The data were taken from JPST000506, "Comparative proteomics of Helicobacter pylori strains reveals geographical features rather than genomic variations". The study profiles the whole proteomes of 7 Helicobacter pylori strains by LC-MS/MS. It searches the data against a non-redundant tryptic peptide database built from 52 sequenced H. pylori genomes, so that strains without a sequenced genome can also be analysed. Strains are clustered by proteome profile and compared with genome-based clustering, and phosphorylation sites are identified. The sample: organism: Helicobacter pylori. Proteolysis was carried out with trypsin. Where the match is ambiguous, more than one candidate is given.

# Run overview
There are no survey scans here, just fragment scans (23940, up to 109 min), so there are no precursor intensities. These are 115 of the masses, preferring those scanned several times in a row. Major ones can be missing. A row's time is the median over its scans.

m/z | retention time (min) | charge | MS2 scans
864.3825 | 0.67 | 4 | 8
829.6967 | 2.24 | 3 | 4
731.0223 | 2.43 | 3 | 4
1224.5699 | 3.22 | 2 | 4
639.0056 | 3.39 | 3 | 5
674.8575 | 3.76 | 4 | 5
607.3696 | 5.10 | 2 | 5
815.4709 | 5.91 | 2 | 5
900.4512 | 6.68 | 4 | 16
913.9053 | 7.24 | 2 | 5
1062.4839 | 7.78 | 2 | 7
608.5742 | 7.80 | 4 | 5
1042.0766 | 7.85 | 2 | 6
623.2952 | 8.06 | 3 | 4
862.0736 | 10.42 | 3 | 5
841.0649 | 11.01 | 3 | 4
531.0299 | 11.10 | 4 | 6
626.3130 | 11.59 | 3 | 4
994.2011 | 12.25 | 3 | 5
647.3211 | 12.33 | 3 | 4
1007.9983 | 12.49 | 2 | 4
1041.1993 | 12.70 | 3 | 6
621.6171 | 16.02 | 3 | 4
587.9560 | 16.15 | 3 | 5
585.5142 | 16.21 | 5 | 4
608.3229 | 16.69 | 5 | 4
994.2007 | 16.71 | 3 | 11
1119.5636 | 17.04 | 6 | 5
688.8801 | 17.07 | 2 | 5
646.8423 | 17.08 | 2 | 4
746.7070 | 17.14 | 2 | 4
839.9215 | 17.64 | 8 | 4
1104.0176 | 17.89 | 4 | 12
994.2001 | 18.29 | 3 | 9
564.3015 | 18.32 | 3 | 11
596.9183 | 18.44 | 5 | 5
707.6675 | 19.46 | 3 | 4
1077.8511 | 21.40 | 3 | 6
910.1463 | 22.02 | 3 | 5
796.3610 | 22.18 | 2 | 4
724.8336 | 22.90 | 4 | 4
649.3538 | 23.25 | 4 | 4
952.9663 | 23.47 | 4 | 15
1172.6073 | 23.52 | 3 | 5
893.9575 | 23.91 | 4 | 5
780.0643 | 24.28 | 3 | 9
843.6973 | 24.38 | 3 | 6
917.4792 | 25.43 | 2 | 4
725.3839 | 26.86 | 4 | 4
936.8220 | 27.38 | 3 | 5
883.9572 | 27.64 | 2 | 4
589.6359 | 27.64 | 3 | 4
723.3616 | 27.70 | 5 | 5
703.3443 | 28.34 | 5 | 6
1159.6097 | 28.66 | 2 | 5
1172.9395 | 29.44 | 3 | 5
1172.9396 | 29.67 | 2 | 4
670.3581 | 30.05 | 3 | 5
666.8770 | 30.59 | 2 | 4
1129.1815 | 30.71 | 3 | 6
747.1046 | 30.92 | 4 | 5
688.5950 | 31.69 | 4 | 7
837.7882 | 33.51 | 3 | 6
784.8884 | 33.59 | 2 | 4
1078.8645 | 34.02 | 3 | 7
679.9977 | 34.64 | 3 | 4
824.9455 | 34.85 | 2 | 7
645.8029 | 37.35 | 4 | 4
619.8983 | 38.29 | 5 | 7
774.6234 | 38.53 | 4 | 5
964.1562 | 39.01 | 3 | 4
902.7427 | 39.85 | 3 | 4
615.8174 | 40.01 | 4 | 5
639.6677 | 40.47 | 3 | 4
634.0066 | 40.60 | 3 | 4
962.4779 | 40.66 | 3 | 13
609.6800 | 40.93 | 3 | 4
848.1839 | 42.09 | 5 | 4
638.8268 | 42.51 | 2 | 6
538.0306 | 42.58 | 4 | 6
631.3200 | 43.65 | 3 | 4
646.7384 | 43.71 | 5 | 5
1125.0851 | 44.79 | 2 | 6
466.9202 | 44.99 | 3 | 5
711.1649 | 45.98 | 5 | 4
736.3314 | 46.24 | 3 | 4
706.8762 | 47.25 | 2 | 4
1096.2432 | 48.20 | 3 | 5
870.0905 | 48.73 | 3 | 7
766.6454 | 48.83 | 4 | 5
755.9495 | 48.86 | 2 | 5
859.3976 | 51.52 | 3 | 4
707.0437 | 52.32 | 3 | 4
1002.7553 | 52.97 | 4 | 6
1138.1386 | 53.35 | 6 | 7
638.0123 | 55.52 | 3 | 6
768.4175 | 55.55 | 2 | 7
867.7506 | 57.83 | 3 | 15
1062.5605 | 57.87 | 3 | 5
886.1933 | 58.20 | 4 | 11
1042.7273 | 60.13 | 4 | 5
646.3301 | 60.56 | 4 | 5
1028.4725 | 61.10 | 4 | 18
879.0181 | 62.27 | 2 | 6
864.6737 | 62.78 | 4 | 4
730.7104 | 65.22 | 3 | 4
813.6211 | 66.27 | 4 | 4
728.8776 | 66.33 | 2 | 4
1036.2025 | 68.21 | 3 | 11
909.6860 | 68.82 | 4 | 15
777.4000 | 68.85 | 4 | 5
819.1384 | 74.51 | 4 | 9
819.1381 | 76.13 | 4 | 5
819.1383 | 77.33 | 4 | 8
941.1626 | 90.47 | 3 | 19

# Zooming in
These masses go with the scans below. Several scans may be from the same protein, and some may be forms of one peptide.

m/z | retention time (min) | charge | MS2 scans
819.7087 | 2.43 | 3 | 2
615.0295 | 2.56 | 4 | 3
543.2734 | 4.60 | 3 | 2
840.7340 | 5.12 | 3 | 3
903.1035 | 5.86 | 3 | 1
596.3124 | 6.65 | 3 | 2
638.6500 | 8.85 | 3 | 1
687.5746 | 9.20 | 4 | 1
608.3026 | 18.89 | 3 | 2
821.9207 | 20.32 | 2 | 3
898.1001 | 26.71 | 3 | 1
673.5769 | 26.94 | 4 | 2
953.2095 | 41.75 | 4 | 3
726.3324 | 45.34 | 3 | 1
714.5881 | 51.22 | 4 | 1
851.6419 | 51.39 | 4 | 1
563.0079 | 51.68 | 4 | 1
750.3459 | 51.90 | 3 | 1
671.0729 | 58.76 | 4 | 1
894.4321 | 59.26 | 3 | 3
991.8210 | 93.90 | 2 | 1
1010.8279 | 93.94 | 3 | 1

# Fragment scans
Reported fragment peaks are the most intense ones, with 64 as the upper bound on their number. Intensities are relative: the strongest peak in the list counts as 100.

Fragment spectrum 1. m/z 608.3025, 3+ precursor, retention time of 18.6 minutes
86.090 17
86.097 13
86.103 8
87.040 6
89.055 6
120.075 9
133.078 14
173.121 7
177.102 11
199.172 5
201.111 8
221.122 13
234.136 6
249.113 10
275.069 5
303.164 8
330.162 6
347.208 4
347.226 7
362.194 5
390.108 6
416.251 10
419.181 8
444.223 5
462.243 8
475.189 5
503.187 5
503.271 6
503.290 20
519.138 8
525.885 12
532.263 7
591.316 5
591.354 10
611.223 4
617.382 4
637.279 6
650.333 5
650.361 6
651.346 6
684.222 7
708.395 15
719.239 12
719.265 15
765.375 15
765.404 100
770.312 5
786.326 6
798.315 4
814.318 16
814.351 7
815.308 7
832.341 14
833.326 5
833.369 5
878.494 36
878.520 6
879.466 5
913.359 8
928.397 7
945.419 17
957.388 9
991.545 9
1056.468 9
Candidates, best first:
* SLENC(cam)DIILGVFDLSK: possible, 45%
* SLENC(cam)DLILGVFDLSK: possible, 45%
These differ only by I and L, which have the same mass.
Protein: tRNA modification GTPase MnmE (mnmE, Q9ZJG6)
Annotation for the first candidate: 347.226 is y3; 462.243 is y4; 708.395 is y6; 765.404 is y7; 878.494 is y8; 330.162 is b3; 719.265 is b6; 832.341 is b7; 945.419 is b8; 591.316 is y5-H2O; 814.351 is b7-H2O; 815.308 is b7-NH3; 928.397 is b8-NH3; 503.187 is internal-NC(cam)DI; 86.097 is L/I immonium

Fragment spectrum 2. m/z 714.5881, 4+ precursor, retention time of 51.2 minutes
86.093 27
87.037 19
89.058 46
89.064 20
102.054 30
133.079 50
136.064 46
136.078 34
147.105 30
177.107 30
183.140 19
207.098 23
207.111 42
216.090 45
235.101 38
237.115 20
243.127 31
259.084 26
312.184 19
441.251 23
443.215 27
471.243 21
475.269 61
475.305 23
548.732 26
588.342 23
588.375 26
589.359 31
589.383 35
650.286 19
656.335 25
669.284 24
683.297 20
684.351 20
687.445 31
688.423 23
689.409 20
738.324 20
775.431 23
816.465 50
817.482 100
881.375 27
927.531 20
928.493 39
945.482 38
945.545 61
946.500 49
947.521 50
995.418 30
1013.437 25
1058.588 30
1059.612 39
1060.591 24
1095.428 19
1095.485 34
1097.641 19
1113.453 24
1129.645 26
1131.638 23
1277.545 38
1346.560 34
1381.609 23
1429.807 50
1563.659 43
Candidates, best first:
* YAPLSDEHTTMTYSQALEEVLNTLK picked at isotope +1: unlikely, 25%
* YAPLSDEHTTMTYSQALEEVLN(deam)TLK: unlikely, 25%
Either deamidation, or the instrument picked a heavier isotope.
Protein: M3 family oligoendopeptidase (HGK51_02270, A0ABD7CBI4), if the peptide is right
Annotation for the first candidate: 588.375 is y5; 687.445 is y6; 1129.645 is y10; 927.531 is y8-H2O; 928.493 is y8-NH3; 207.111 is a2; 102.054 is E immonium; 136.078 is Y immonium; 589.383 is y5 isotope

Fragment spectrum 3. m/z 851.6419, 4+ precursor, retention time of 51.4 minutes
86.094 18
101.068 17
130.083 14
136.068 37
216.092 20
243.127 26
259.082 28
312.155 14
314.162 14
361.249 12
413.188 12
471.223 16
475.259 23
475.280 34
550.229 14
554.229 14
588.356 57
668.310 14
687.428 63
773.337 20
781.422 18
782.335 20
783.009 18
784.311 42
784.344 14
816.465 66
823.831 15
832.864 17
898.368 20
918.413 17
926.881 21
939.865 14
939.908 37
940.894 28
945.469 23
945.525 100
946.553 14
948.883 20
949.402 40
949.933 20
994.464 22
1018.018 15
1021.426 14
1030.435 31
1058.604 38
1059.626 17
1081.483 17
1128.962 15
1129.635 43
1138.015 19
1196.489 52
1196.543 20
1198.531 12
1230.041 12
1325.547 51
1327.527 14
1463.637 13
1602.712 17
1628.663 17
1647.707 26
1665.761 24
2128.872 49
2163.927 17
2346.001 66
Candidates, best first:
* DYDRYAPLSDEHTTMTYSQALEEVLNTLK: confident, 99%
Protein: M3 family oligoendopeptidase (HGK51_02270, A0ABD7CBI4)
Annotation: 361.249 is y3; 475.280 is y4; 687.428 is y6; 945.525 is y8; 1058.604 is y9; 1129.635 is y10; 550.229 is b4; 784.311 is b6; 994.464 is b8; 1081.483 is b9; 1196.543 is b10; 1325.547 is b11; 782.335 is b13^2+; 832.864 is b14^2+; 898.368 is b15^2+; 1030.435 is b17^2+; 2346.001 is b20; 1230.041 is b21^2+; 773.337 is b13-H2O^2+; 1647.707 is b14-NH3; 939.908 is b16-H2O^2+; 1021.426 is b17-H2O^2+; 2128.872 is b18-H2O; 1128.962 is b19-H2O^2+; 86.094 is L/I immonium

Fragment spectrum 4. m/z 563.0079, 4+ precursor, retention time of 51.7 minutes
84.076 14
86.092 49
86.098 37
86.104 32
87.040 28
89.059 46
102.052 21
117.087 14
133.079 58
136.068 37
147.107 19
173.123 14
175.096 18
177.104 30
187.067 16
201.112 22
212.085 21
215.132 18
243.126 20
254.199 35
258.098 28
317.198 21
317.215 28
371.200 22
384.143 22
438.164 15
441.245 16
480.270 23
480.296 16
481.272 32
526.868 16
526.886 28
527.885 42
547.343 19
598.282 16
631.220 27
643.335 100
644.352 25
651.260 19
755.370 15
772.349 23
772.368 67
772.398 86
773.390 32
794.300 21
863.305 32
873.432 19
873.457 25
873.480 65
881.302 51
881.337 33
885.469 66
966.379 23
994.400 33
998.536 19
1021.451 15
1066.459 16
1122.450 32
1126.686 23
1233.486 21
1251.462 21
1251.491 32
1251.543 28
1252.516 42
Candidates, best first:
* DDERDYSIAGEILEYYGIK: confident, 99%
Protein: a variant or close relative of GTP cyclohydrolase-2 (ribA, O08315)
Annotation: 317.215 is y3; 480.270 is y4; 643.335 is y5; 772.398 is y6; 885.469 is y7; 998.536 is y8; 631.220 is b5; 794.300 is b6; 881.337 is b7; 994.400 is b8; 1122.450 is b10; 1251.491 is b11; 755.370 is y6-NH3; 863.305 is b7-H2O; 1233.486 is b11-H2O; 86.098 is L/I immonium; 102.052 is E immonium

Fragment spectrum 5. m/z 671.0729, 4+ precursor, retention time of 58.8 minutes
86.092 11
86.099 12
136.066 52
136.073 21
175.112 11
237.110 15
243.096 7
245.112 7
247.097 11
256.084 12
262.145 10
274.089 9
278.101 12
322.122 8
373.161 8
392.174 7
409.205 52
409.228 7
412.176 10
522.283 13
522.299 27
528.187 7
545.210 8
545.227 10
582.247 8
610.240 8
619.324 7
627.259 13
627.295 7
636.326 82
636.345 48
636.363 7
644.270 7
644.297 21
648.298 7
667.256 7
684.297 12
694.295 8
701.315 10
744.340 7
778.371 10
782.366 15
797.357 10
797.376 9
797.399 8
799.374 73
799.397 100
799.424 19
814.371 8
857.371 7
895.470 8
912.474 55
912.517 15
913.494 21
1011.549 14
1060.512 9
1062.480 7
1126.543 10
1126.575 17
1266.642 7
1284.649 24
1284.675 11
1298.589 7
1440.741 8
Candidates, best first:
* STQNNVGLYTYGVGTDVLYNIFSR: probable, 90%
Protein: Adhesin (alpA, A0PAQ8)
Annotation: 262.145 is y2; 522.299 is y4; 636.345 is y5; 799.397 is y6; 912.474 is y7; 1011.549 is y8; 1126.575 is y9; 1284.649 is y11; 1440.741 is y13; 545.227 is b5; 644.297 is b6; 701.315 is b7; 1298.589 is b12; 619.324 is y5-NH3; 782.366 is y6-NH3; 895.470 is y7-NH3; 1266.642 is y11-H2O; 627.259 is b6-NH3; 684.297 is b7-NH3; 797.376 is b8-NH3; 1060.512 is b10-H2O; 136.073 is Y immonium

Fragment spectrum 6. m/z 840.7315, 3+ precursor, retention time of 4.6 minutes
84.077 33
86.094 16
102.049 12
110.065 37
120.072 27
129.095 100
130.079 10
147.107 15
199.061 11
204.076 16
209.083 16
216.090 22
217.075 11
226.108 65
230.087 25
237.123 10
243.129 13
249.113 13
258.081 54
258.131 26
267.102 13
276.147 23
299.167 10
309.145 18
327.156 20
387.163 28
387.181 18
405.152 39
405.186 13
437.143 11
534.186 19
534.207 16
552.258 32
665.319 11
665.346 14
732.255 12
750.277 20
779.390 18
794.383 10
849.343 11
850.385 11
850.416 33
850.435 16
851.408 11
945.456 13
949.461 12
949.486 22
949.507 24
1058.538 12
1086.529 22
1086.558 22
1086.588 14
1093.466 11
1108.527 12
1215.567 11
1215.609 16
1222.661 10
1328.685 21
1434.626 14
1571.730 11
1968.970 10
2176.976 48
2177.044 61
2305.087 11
Candidates, best first:
* TNKPC(cam)FESEVLEHVANLFEEK: confident, 99%
Protein: a variant or close relative of Isoleucine--tRNA ligase (ileS, P56456)
Annotation: 552.258 is y4; 665.346 is y5; 779.390 is y6; 850.435 is y7; 949.507 is y8; 1086.558 is y9; 1215.609 is y10; 1328.685 is y11; 2177.044 is y18; 2305.087 is y19; 1093.466 is b9; 1571.730 is b13; 1968.970 is b17; 387.181 is y3-H2O; 534.207 is internal-PC(cam)FE; 750.277 is internal-PC(cam)FESE; 86.094 is L/I immonium

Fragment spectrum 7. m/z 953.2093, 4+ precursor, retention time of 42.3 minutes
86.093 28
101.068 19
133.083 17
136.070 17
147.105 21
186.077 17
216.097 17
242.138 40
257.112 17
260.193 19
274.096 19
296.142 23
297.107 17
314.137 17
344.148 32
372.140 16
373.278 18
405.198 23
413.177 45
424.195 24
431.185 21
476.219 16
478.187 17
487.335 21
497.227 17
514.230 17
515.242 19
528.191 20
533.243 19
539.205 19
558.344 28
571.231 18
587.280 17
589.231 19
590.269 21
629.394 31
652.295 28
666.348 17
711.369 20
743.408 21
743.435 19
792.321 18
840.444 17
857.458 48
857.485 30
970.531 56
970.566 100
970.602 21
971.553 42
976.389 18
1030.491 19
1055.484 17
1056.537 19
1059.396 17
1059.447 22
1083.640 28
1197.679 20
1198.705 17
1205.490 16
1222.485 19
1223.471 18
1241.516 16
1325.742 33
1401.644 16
Candidates, best first:
* GTSDATGQNGQTYSQSAIQYLQGQQNILNNAANLLK: probable, 90%
Protein: Adhesin (alpA, A0PAQ8)
Annotation: 260.193 is y2; 373.278 is y3; 629.394 is y6; 743.435 is y7; 857.485 is y8; 970.566 is y9; 1083.640 is y10; 1197.679 is y11; 1325.742 is y12; 840.444 is y8-NH3; 86.093 is L/I immonium

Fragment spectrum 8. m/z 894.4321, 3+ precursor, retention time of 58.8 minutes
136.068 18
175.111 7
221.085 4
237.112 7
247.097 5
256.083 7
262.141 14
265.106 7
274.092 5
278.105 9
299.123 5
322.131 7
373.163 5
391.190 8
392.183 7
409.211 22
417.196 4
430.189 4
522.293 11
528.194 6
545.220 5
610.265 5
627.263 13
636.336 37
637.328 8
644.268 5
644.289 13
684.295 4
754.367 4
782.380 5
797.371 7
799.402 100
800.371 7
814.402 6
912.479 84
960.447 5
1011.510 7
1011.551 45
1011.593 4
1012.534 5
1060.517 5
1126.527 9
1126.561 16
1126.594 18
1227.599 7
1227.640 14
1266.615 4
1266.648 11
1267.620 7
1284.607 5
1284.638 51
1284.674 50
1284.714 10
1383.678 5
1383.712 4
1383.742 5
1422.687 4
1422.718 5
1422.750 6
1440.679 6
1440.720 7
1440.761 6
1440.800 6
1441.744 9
Same neutral mass as scan 5, in a different charge state and at about the same time. Shared peaks include that scan's y4, y5, y6, y7, y8, y9, y11 and y13.
Candidates, best first:
* STQNNVGLYTYGVGTDVLYNIFSR: probable, 90%
Protein: Adhesin (alpA, A0PAQ8)
Annotation: 409.211 is y3; 522.293 is y4; 636.336 is y5; 799.402 is y6; 912.479 is y7; 1011.551 is y8; 1126.594 is y9; 1227.640 is y10; 1284.674 is y11; 1383.712 is y12; 1440.761 is y13; 545.220 is b5; 644.289 is b6; 814.402 is b8; 392.183 is y3-NH3; 782.380 is y6-NH3; 1266.648 is y11-H2O; 1267.620 is y11-NH3; 1422.750 is y13-H2O; 528.194 is b5-NH3; 627.263 is b6-NH3; 684.295 is b7-NH3; 797.371 is b8-NH3; 960.447 is b9-NH3; 1060.517 is b10-H2O

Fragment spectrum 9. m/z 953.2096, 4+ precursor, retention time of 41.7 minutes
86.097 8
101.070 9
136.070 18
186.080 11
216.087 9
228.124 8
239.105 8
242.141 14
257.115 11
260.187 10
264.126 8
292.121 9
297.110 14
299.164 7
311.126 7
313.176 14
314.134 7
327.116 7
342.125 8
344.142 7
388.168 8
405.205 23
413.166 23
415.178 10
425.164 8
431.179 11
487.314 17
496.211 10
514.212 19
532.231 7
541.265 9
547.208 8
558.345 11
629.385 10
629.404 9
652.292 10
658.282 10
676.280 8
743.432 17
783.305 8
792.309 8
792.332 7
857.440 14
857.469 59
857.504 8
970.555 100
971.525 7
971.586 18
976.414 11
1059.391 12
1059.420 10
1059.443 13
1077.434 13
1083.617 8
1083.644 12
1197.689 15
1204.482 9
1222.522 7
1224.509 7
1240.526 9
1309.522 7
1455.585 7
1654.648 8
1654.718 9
Same precursor as scan 7. Shared peaks include that scan's y6, y7, y8, y9, y10 and y11.
Candidates, best first:
* GTSDATGQNGQTYSQSAIQYLQGQQNILNNAANLLK: possible, 60%
Protein: Adhesin (alpA, A0PAQ8), if the peptide is right
Annotation: 487.314 is y4; 558.345 is y5; 629.404 is y6; 743.432 is y7; 857.469 is y8; 970.555 is y9; 1083.644 is y10; 1197.689 is y11; 1654.718 is b17; 86.097 is L/I immonium; 101.070 is Q immonium

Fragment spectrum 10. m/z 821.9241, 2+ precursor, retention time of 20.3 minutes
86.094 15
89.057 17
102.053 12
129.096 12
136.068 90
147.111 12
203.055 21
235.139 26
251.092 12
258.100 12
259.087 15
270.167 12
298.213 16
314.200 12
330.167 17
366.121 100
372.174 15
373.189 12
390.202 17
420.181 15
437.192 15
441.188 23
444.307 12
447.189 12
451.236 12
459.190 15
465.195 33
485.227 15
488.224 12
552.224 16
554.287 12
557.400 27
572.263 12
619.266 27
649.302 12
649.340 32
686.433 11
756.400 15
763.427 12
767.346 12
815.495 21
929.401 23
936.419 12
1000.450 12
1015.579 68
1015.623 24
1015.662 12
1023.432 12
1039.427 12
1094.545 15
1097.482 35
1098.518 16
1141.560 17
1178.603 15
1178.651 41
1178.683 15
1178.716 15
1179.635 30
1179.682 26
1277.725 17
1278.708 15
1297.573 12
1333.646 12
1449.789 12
Candidates, best first:
* SDYVYSIEELIALK: confident, 99%
Protein: DUF2156 domain-containing protein (EGM89_03175, A0AB74KM29)
Annotation: 147.111 is y1; 444.307 is y4; 557.400 is y5; 686.433 is y6; 815.495 is y7; 1015.623 is y9; 1178.651 is y10; 1277.725 is y11; 366.121 is b3; 465.195 is b4; 314.200 is y3-NH3; 447.189 is b4-H2O; 86.094 is L/I immonium; 102.053 is E immonium

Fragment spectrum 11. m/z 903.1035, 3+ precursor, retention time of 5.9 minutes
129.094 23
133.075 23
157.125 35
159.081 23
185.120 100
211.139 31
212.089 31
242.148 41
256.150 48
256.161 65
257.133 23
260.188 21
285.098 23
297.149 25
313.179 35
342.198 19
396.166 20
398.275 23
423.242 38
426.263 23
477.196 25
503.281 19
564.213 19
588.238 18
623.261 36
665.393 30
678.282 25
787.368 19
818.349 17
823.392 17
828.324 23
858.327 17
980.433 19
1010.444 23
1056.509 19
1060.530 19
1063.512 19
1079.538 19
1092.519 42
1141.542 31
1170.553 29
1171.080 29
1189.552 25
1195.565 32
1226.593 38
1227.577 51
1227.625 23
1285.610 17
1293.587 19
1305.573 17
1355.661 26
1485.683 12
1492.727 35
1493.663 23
Candidates, best first:
* LAALGVVDSEIM(ox)HEFNANDLEYLK: probable, 90%
Protein: a variant or close relative of Isoleucine--tRNA ligase (ileS, P56456)
Annotation: 665.393 is y5; 1079.538 is y9; 1226.593 is y10; 1355.661 is y11; 1492.727 is y12; 1141.542 is y19^2+; 256.161 is b3; 426.263 is b5; 398.275 is a5

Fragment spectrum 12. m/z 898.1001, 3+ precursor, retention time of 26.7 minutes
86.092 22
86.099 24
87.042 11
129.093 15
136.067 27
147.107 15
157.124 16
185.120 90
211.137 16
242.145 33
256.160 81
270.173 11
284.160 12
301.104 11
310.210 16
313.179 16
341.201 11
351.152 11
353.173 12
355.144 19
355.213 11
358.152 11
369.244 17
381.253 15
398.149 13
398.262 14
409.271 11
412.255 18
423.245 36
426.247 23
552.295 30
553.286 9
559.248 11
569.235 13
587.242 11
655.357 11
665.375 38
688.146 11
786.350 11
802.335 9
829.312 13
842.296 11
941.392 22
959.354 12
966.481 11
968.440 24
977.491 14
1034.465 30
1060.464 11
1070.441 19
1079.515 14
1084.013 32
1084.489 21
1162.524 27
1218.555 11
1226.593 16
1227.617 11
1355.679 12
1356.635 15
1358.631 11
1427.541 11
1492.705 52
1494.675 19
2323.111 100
Candidates, best first:
* LAALGVVDSEIMHEFNANDLEYLK picked at isotope +1: probable, 85%
Protein: a variant or close relative of Isoleucine--tRNA ligase (ileS, P56456)
Annotation: 552.295 is y4; 665.375 is y5; 1079.515 is y9; 1226.593 is y10; 1492.705 is y12; 1034.465 is y17^2+; 1084.013 is y18^2+; 2323.111 is y20; 1218.555 is y21^2+; 256.160 is b3; 369.244 is b4; 968.440 is y16-NH3^2+; 86.099 is L/I immonium

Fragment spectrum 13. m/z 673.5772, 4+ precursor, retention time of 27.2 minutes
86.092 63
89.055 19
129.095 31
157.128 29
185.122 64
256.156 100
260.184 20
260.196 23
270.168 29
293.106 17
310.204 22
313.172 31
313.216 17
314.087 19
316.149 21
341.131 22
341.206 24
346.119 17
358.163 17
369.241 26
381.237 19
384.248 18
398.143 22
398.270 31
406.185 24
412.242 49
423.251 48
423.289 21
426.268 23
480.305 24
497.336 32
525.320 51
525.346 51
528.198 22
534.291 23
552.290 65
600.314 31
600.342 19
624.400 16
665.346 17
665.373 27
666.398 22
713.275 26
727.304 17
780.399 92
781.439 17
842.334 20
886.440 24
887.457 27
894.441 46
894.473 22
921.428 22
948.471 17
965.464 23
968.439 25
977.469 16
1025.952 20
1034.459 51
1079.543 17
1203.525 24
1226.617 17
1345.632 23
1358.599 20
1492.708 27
Against scan 11, this peptide measures about 16.01 Da lighter. Recurring here: scan 11's b5, y9, y10 and y12.
Candidates, best first:
* LAALGVVDSEIMHEFNANDLEYLK: probable, 90%
Protein: a variant or close relative of Isoleucine--tRNA ligase (ileS, P56456)
Annotation: 260.196 is y2; 423.251 is y3; 552.290 is y4; 665.373 is y5; 780.399 is y6; 894.441 is y7; 1079.543 is y9; 1226.617 is y10; 1492.708 is y12; 1034.459 is y17^2+; 369.241 is b4; 426.268 is b5; 525.346 is b6; 624.400 is b7; 534.291 is y4-H2O; 948.471 is y8-NH3; 968.439 is y16-NH3^2+; 1025.952 is y17-NH3^2+

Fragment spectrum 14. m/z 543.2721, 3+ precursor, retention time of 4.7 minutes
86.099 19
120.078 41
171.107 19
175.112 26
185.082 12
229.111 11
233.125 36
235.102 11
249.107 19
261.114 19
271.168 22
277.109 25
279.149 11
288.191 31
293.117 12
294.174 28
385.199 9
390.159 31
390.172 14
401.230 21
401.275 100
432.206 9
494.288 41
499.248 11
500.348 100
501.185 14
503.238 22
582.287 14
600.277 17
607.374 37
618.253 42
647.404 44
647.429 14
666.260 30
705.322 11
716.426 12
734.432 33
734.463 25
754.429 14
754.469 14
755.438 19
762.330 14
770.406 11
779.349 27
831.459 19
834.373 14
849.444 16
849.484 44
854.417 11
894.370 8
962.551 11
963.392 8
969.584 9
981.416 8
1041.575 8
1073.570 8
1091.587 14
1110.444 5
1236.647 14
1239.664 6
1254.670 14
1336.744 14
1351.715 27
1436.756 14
Candidates, best first:
* FEPYELDSFVLLR: confident, 99%
Protein: Glutamate--tRNA ligase (gltX, A0A7K1P351)
Annotation: 500.348 is y4; 647.429 is y5; 734.463 is y6; 849.484 is y7; 962.551 is y8; 1091.587 is y9; 1254.670 is y10; 1351.715 is y11; 666.260 is b5; 779.349 is b6; 894.370 is b7; 981.416 is b8; 831.459 is y7-H2O; 1236.647 is y10-H2O; 963.392 is b8-H2O; 120.078 is F immonium

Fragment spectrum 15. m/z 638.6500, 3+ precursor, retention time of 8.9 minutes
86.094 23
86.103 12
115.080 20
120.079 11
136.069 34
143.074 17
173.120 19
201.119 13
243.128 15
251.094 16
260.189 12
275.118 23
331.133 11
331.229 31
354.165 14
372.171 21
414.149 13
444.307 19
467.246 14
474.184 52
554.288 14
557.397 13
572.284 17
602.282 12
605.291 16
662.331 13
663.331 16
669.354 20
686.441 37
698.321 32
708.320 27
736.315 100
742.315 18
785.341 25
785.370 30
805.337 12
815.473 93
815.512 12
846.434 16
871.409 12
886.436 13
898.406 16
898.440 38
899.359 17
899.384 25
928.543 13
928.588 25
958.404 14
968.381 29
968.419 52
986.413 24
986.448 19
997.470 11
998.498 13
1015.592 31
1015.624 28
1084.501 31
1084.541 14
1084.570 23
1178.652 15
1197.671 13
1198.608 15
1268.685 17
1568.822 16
Relative to scan 10, this peptide measures about 271.09 Da heavier. Recurring here: scan 10's y4, y5, y6 and y10.
Candidates, best first:
* DRSDYVYSIEELIALK: probable, 90%
Protein: DUF2156 domain-containing protein (EGM89_03175, A0AB74KM29)
Annotation: 331.229 is y3; 444.307 is y4; 557.397 is y5; 686.441 is y6; 815.473 is y7; 1015.592 is y9; 1178.652 is y10; 474.184 is b4; 736.315 is b6; 899.384 is b7; 986.413 is b8; 968.419 is b8-H2O; 708.320 is a6; 354.165 is internal-IEE-H2O; 372.171 is internal-IEE; 86.094 is L/I immonium

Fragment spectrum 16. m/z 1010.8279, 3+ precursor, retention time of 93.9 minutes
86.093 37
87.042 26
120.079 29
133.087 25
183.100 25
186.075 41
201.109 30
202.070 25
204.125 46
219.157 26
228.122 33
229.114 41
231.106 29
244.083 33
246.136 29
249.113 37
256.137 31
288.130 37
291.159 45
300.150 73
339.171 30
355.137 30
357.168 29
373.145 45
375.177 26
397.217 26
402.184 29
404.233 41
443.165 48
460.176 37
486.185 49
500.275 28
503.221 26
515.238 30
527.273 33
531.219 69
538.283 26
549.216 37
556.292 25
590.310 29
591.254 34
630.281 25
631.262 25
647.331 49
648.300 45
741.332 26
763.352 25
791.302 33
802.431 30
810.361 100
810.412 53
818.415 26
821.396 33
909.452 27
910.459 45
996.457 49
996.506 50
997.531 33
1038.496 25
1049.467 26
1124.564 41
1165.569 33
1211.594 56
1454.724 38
Candidates, best first:
* EFNSAVFTGLVQGIIDQSQSVYNE(cam)LSK: unlikely, 35%
Protein: a variant or close relative of Adhesin (alpA, A0PAQ8), if the peptide is right
Annotation: 647.331 is y5; 810.412 is y6; 909.452 is y7; 996.506 is y8; 1124.564 is y9; 1211.594 is y10; 648.300 is b6; 1165.569 is b11; 373.145 is b3-H2O; 460.176 is b4-H2O; 531.219 is b5-H2O; 630.281 is b6-H2O; 631.262 is b6-NH3; 120.079 is F immonium

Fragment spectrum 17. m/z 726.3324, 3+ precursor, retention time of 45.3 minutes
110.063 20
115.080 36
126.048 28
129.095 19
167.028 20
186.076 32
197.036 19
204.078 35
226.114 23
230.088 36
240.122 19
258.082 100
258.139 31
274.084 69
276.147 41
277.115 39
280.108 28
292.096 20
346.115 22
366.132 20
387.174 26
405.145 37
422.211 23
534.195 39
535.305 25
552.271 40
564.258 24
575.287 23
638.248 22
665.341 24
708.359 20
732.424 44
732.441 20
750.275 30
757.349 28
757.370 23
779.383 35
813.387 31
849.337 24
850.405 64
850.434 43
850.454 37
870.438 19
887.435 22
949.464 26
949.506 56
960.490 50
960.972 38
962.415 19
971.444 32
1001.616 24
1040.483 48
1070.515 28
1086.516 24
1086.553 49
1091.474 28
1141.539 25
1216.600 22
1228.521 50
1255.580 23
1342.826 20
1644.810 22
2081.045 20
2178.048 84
Relative to scan 6, the neutral mass is about 343.20 Da lighter. Recurring here: scan 6's y4, y5, y6, y7, y8 and y9. Shifted by that mass: scan 6's b9 to 750.275 (b6 here), b13 to 1228.521 (b10 here).
Candidates, best first:
* PC(cam)FESEVLEHVANLFEEK: confident, 99%
Protein: a variant or close relative of Isoleucine--tRNA ligase (ileS, P56456)
Annotation: 552.271 is y4; 665.341 is y5; 779.383 is y6; 850.434 is y7; 949.506 is y8; 1086.553 is y9; 960.490 is y16^2+; 1040.483 is y17^2+; 534.195 is b4; 750.275 is b6; 849.337 is b7; 962.415 is b8; 1091.474 is b9; 1228.521 is b10; 813.387 is b14^2+; 422.211 is internal-HVAN

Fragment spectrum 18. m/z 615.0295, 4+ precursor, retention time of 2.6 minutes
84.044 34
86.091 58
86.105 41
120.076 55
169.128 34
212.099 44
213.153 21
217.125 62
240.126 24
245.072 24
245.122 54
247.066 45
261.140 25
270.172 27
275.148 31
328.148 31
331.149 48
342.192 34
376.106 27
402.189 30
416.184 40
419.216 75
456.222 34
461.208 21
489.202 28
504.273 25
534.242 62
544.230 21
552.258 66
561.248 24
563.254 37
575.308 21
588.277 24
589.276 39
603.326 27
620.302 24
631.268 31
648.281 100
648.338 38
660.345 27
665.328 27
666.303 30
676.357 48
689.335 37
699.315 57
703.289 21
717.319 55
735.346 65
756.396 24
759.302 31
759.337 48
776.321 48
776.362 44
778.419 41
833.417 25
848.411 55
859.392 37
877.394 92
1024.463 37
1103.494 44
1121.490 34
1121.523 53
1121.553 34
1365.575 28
Candidates, best first:
* ATTQWFILMDEPFTQNDGSQK: probable, 90%
Protein: a variant or close relative of Isoleucine--tRNA ligase (ileS, P56456)
Annotation: 534.242 is y5; 776.362 is y7; 877.394 is y8; 1024.463 is y9; 1121.523 is y10; 1365.575 is y12; 588.277 is b5; 735.346 is b6; 631.268 is y6-NH3; 759.337 is y7-NH3; 859.392 is y8-H2O; 1103.494 is y10-H2O; 552.258 is y10-H2O^2+; 489.202 is internal-LMDE; 84.044 is E-H2O immonium

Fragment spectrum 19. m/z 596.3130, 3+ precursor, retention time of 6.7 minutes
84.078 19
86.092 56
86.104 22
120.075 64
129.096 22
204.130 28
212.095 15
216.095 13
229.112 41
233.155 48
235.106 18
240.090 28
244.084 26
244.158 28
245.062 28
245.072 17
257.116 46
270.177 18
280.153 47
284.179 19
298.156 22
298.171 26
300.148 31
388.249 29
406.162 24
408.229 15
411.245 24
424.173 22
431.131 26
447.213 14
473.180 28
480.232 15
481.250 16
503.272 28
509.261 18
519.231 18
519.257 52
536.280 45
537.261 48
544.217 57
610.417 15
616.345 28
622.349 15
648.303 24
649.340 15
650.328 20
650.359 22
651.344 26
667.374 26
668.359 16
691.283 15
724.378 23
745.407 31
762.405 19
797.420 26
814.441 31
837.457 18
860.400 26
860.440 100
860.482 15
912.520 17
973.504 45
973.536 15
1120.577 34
Candidates, best first: not identified

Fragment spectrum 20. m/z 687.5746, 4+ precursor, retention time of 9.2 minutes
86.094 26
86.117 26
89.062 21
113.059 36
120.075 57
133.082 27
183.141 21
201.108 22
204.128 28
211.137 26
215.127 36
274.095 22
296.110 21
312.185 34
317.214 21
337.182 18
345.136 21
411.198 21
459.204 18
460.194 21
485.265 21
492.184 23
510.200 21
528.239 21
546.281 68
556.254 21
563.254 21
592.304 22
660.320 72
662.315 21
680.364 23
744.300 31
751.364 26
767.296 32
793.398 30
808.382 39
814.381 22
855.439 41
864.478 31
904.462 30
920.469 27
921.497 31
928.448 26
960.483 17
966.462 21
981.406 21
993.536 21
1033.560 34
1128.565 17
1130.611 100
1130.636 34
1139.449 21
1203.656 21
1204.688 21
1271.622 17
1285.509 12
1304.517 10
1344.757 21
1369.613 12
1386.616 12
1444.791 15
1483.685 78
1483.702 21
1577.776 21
Candidates, best first:
* ASGEYC(cam)VSTDSFVITPLIFNGGDIGK: probable, 90%
Protein: Hydrogenase assembly protein HupF (AA973_00230, A0A1A9H6L5)
Annotation: 317.214 is y3; 546.281 is y6; 660.320 is y7; 920.469 is y9; 1033.560 is y10; 1130.611 is y11; 1344.757 is y13; 345.136 is b4; 767.296 is b7; 1304.517 is b12; 510.200 is internal-YC(cam)VS; 86.094 is L/I immonium

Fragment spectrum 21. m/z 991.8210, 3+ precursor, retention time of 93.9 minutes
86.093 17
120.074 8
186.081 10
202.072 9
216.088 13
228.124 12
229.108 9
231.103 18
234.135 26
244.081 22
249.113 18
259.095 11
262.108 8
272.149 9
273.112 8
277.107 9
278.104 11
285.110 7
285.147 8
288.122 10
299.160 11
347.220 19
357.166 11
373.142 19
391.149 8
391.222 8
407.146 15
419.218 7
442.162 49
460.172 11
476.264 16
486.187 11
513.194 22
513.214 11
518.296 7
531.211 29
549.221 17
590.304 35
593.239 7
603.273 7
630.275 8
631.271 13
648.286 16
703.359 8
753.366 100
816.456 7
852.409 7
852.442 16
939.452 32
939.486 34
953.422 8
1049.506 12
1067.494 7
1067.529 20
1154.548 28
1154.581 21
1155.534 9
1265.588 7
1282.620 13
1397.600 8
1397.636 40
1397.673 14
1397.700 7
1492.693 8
Candidates, best first:
* EFNSAVFTGLVQGIIDQSQSVYNELSK: probable, 90%
Protein: a variant or close relative of Adhesin (alpA, A0PAQ8)
Annotation: 347.220 is y3; 476.264 is y4; 590.304 is y5; 753.366 is y6; 852.442 is y7; 939.486 is y8; 1067.529 is y9; 1154.581 is y10; 1282.620 is y11; 1397.636 is y12; 391.149 is b3; 549.221 is b5; 648.286 is b6; 953.422 is b9; 1265.588 is y11-NH3; 1492.693 is y13-H2O; 373.142 is b3-H2O; 460.172 is b4-H2O; 531.211 is b5-H2O; 630.275 is b6-H2O; 631.271 is b6-NH3; 1049.506 is b10-NH3; 86.093 is L/I immonium

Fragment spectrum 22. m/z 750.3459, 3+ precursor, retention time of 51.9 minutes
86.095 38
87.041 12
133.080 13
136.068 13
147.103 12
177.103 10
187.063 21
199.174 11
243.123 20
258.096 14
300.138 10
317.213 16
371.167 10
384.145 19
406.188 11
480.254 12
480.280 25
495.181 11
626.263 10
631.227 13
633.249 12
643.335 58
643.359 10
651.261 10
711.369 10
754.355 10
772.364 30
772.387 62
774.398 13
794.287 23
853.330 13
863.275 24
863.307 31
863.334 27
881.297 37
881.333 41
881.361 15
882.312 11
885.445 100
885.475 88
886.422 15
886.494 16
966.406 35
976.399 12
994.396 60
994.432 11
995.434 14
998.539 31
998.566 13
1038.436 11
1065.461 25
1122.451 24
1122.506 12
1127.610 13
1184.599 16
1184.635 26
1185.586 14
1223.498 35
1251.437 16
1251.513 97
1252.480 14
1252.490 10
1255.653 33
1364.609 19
The same neutral mass as scan 4, in a different charge state and at about the same time. The peaks in common include that scan's b8, b10, b11, y3, y4, y5, y6 and y7.
Candidates, best first:
* DDERDYSIAGEILEYYGIK: confident, 99%
Protein: a variant or close relative of GTP cyclohydrolase-2 (ribA, O08315)
Annotation: 317.213 is y3; 480.280 is y4; 643.335 is y5; 772.387 is y6; 885.475 is y7; 998.566 is y8; 1127.610 is y9; 1184.635 is y10; 1255.653 is y11; 631.227 is b5; 794.287 is b6; 881.333 is b7; 994.396 is b8; 1065.461 is b9; 1122.451 is b10; 1251.513 is b11; 626.263 is b11^2+; 1364.609 is b12; 995.434 is b17^2+; 863.307 is b7-H2O; 976.399 is b8-H2O; 853.330 is a7; 86.095 is L/I immonium

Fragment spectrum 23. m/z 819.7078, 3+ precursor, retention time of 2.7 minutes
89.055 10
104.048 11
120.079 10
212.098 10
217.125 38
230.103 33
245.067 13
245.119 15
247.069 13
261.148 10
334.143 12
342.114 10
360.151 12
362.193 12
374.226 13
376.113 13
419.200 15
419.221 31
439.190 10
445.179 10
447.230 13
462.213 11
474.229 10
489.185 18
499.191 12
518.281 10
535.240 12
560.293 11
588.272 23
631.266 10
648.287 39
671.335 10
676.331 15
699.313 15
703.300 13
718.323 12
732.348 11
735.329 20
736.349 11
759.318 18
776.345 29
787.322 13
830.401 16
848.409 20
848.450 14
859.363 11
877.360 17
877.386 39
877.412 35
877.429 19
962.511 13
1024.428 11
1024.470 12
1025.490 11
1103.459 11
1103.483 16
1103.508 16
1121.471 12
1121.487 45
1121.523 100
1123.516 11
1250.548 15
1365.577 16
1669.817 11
The same neutral mass as scan 18, at another charge and at about the same time. Shared peaks include scan 18's b5, b6, y7, y8, y9, y10 and y12.
Candidates, best first:
* ATTQWFILMDEPFTQNDGSQK: probable, 90%
Protein: a variant or close relative of Isoleucine--tRNA ligase (ileS, P56456)
Annotation: 419.221 is y4; 648.287 is y6; 776.345 is y7; 877.386 is y8; 1024.470 is y9; 1121.523 is y10; 1250.548 is y11; 1365.577 is y12; 588.272 is b5; 735.329 is b6; 848.409 is b7; 631.266 is y6-NH3; 759.318 is y7-NH3; 1103.508 is y10-H2O; 718.323 is b6-NH3; 830.401 is b7-H2O; 376.113 is internal-MDE; 474.229 is internal-PFTQ; 703.300 is internal-PFTQND; 120.079 is F immonium

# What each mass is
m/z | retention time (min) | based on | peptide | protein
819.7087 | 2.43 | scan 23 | ATTQWFILMDEPFTQNDGSQK | a variant or close relative of ileS
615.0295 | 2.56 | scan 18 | ATTQWFILMDEPFTQNDGSQK | a variant or close relative of ileS
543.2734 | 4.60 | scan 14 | FEPYELDSFVLLR | gltX
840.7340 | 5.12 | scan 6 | TNKPC(cam)FESEVLEHVANLFEEK | a variant or close relative of ileS
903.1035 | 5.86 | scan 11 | LAALGVVDSEIM(ox)HEFNANDLEYLK | a variant or close relative of ileS
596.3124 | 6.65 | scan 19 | unknown | -
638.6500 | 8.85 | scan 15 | DRSDYVYSIEELIALK | DUF2156 domain-containing protein (A0AB74KM29)
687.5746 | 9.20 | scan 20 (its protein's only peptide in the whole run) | ASGEYC(cam)VSTDSFVITPLIFNGGDIGK | Hydrogenase assembly protein HupF (A0A1A9H6L5) (rests on one peptide)
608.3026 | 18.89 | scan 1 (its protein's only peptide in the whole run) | SLENC(cam)DIILGVFDLSK (I or L uncertain) | mnmE (rests on one peptide)
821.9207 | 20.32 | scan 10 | SDYVYSIEELIALK | DUF2156 domain-containing protein (A0AB74KM29)
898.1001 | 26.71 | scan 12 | LAALGVVDSEIMHEFNANDLEYLK picked at isotope +1 | a variant or close relative of ileS
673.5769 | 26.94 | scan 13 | LAALGVVDSEIMHEFNANDLEYLK | a variant or close relative of ileS
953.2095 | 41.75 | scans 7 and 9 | GTSDATGQNGQTYSQSAIQYLQGQQNILNNAANLLK | alpA
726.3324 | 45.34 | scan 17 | PC(cam)FESEVLEHVANLFEEK | a variant or close relative of ileS
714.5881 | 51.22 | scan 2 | YAPLSDEHTTMTYSQALEEVLNTLK picked at isotope +1 (only a guess) | M3 family oligoendopeptidase (A0ABD7CBI4), if the peptide is right
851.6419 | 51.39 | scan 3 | DYDRYAPLSDEHTTMTYSQALEEVLNTLK | M3 family oligoendopeptidase (A0ABD7CBI4)
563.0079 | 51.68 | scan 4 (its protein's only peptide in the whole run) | DDERDYSIAGEILEYYGIK | a variant or close relative of ribA (rests on one peptide)
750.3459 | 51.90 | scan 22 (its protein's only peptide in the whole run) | DDERDYSIAGEILEYYGIK | a variant or close relative of ribA (rests on one peptide)
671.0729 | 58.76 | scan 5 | STQNNVGLYTYGVGTDVLYNIFSR | alpA
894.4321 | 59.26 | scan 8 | STQNNVGLYTYGVGTDVLYNIFSR | alpA
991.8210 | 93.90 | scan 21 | EFNSAVFTGLVQGIIDQSQSVYNELSK | a variant or close relative of alpA
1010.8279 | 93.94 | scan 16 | EFNSAVFTGLVQGIIDQSQSVYNE(cam)LSK (only a guess) | a variant or close relative of alpA, if the peptide is right

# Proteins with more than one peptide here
- Scans 5, 7, 8 and 21: 3 peptides of Adhesin (alpA, A0PAQ8) or of its close relatives. Scans 9 and 16 may belong here too.
- Scans 6, 11, 12, 13, 17, 18 and 23: 4 peptides of Isoleucine--tRNA ligase (ileS, P56456) or of its close relatives.
- Scans 10 and 15: 2 peptides of DUF2156 domain-containing protein (EGM89_03175, A0AB74KM29). These scans cover residues 113-128 of its 290 residues.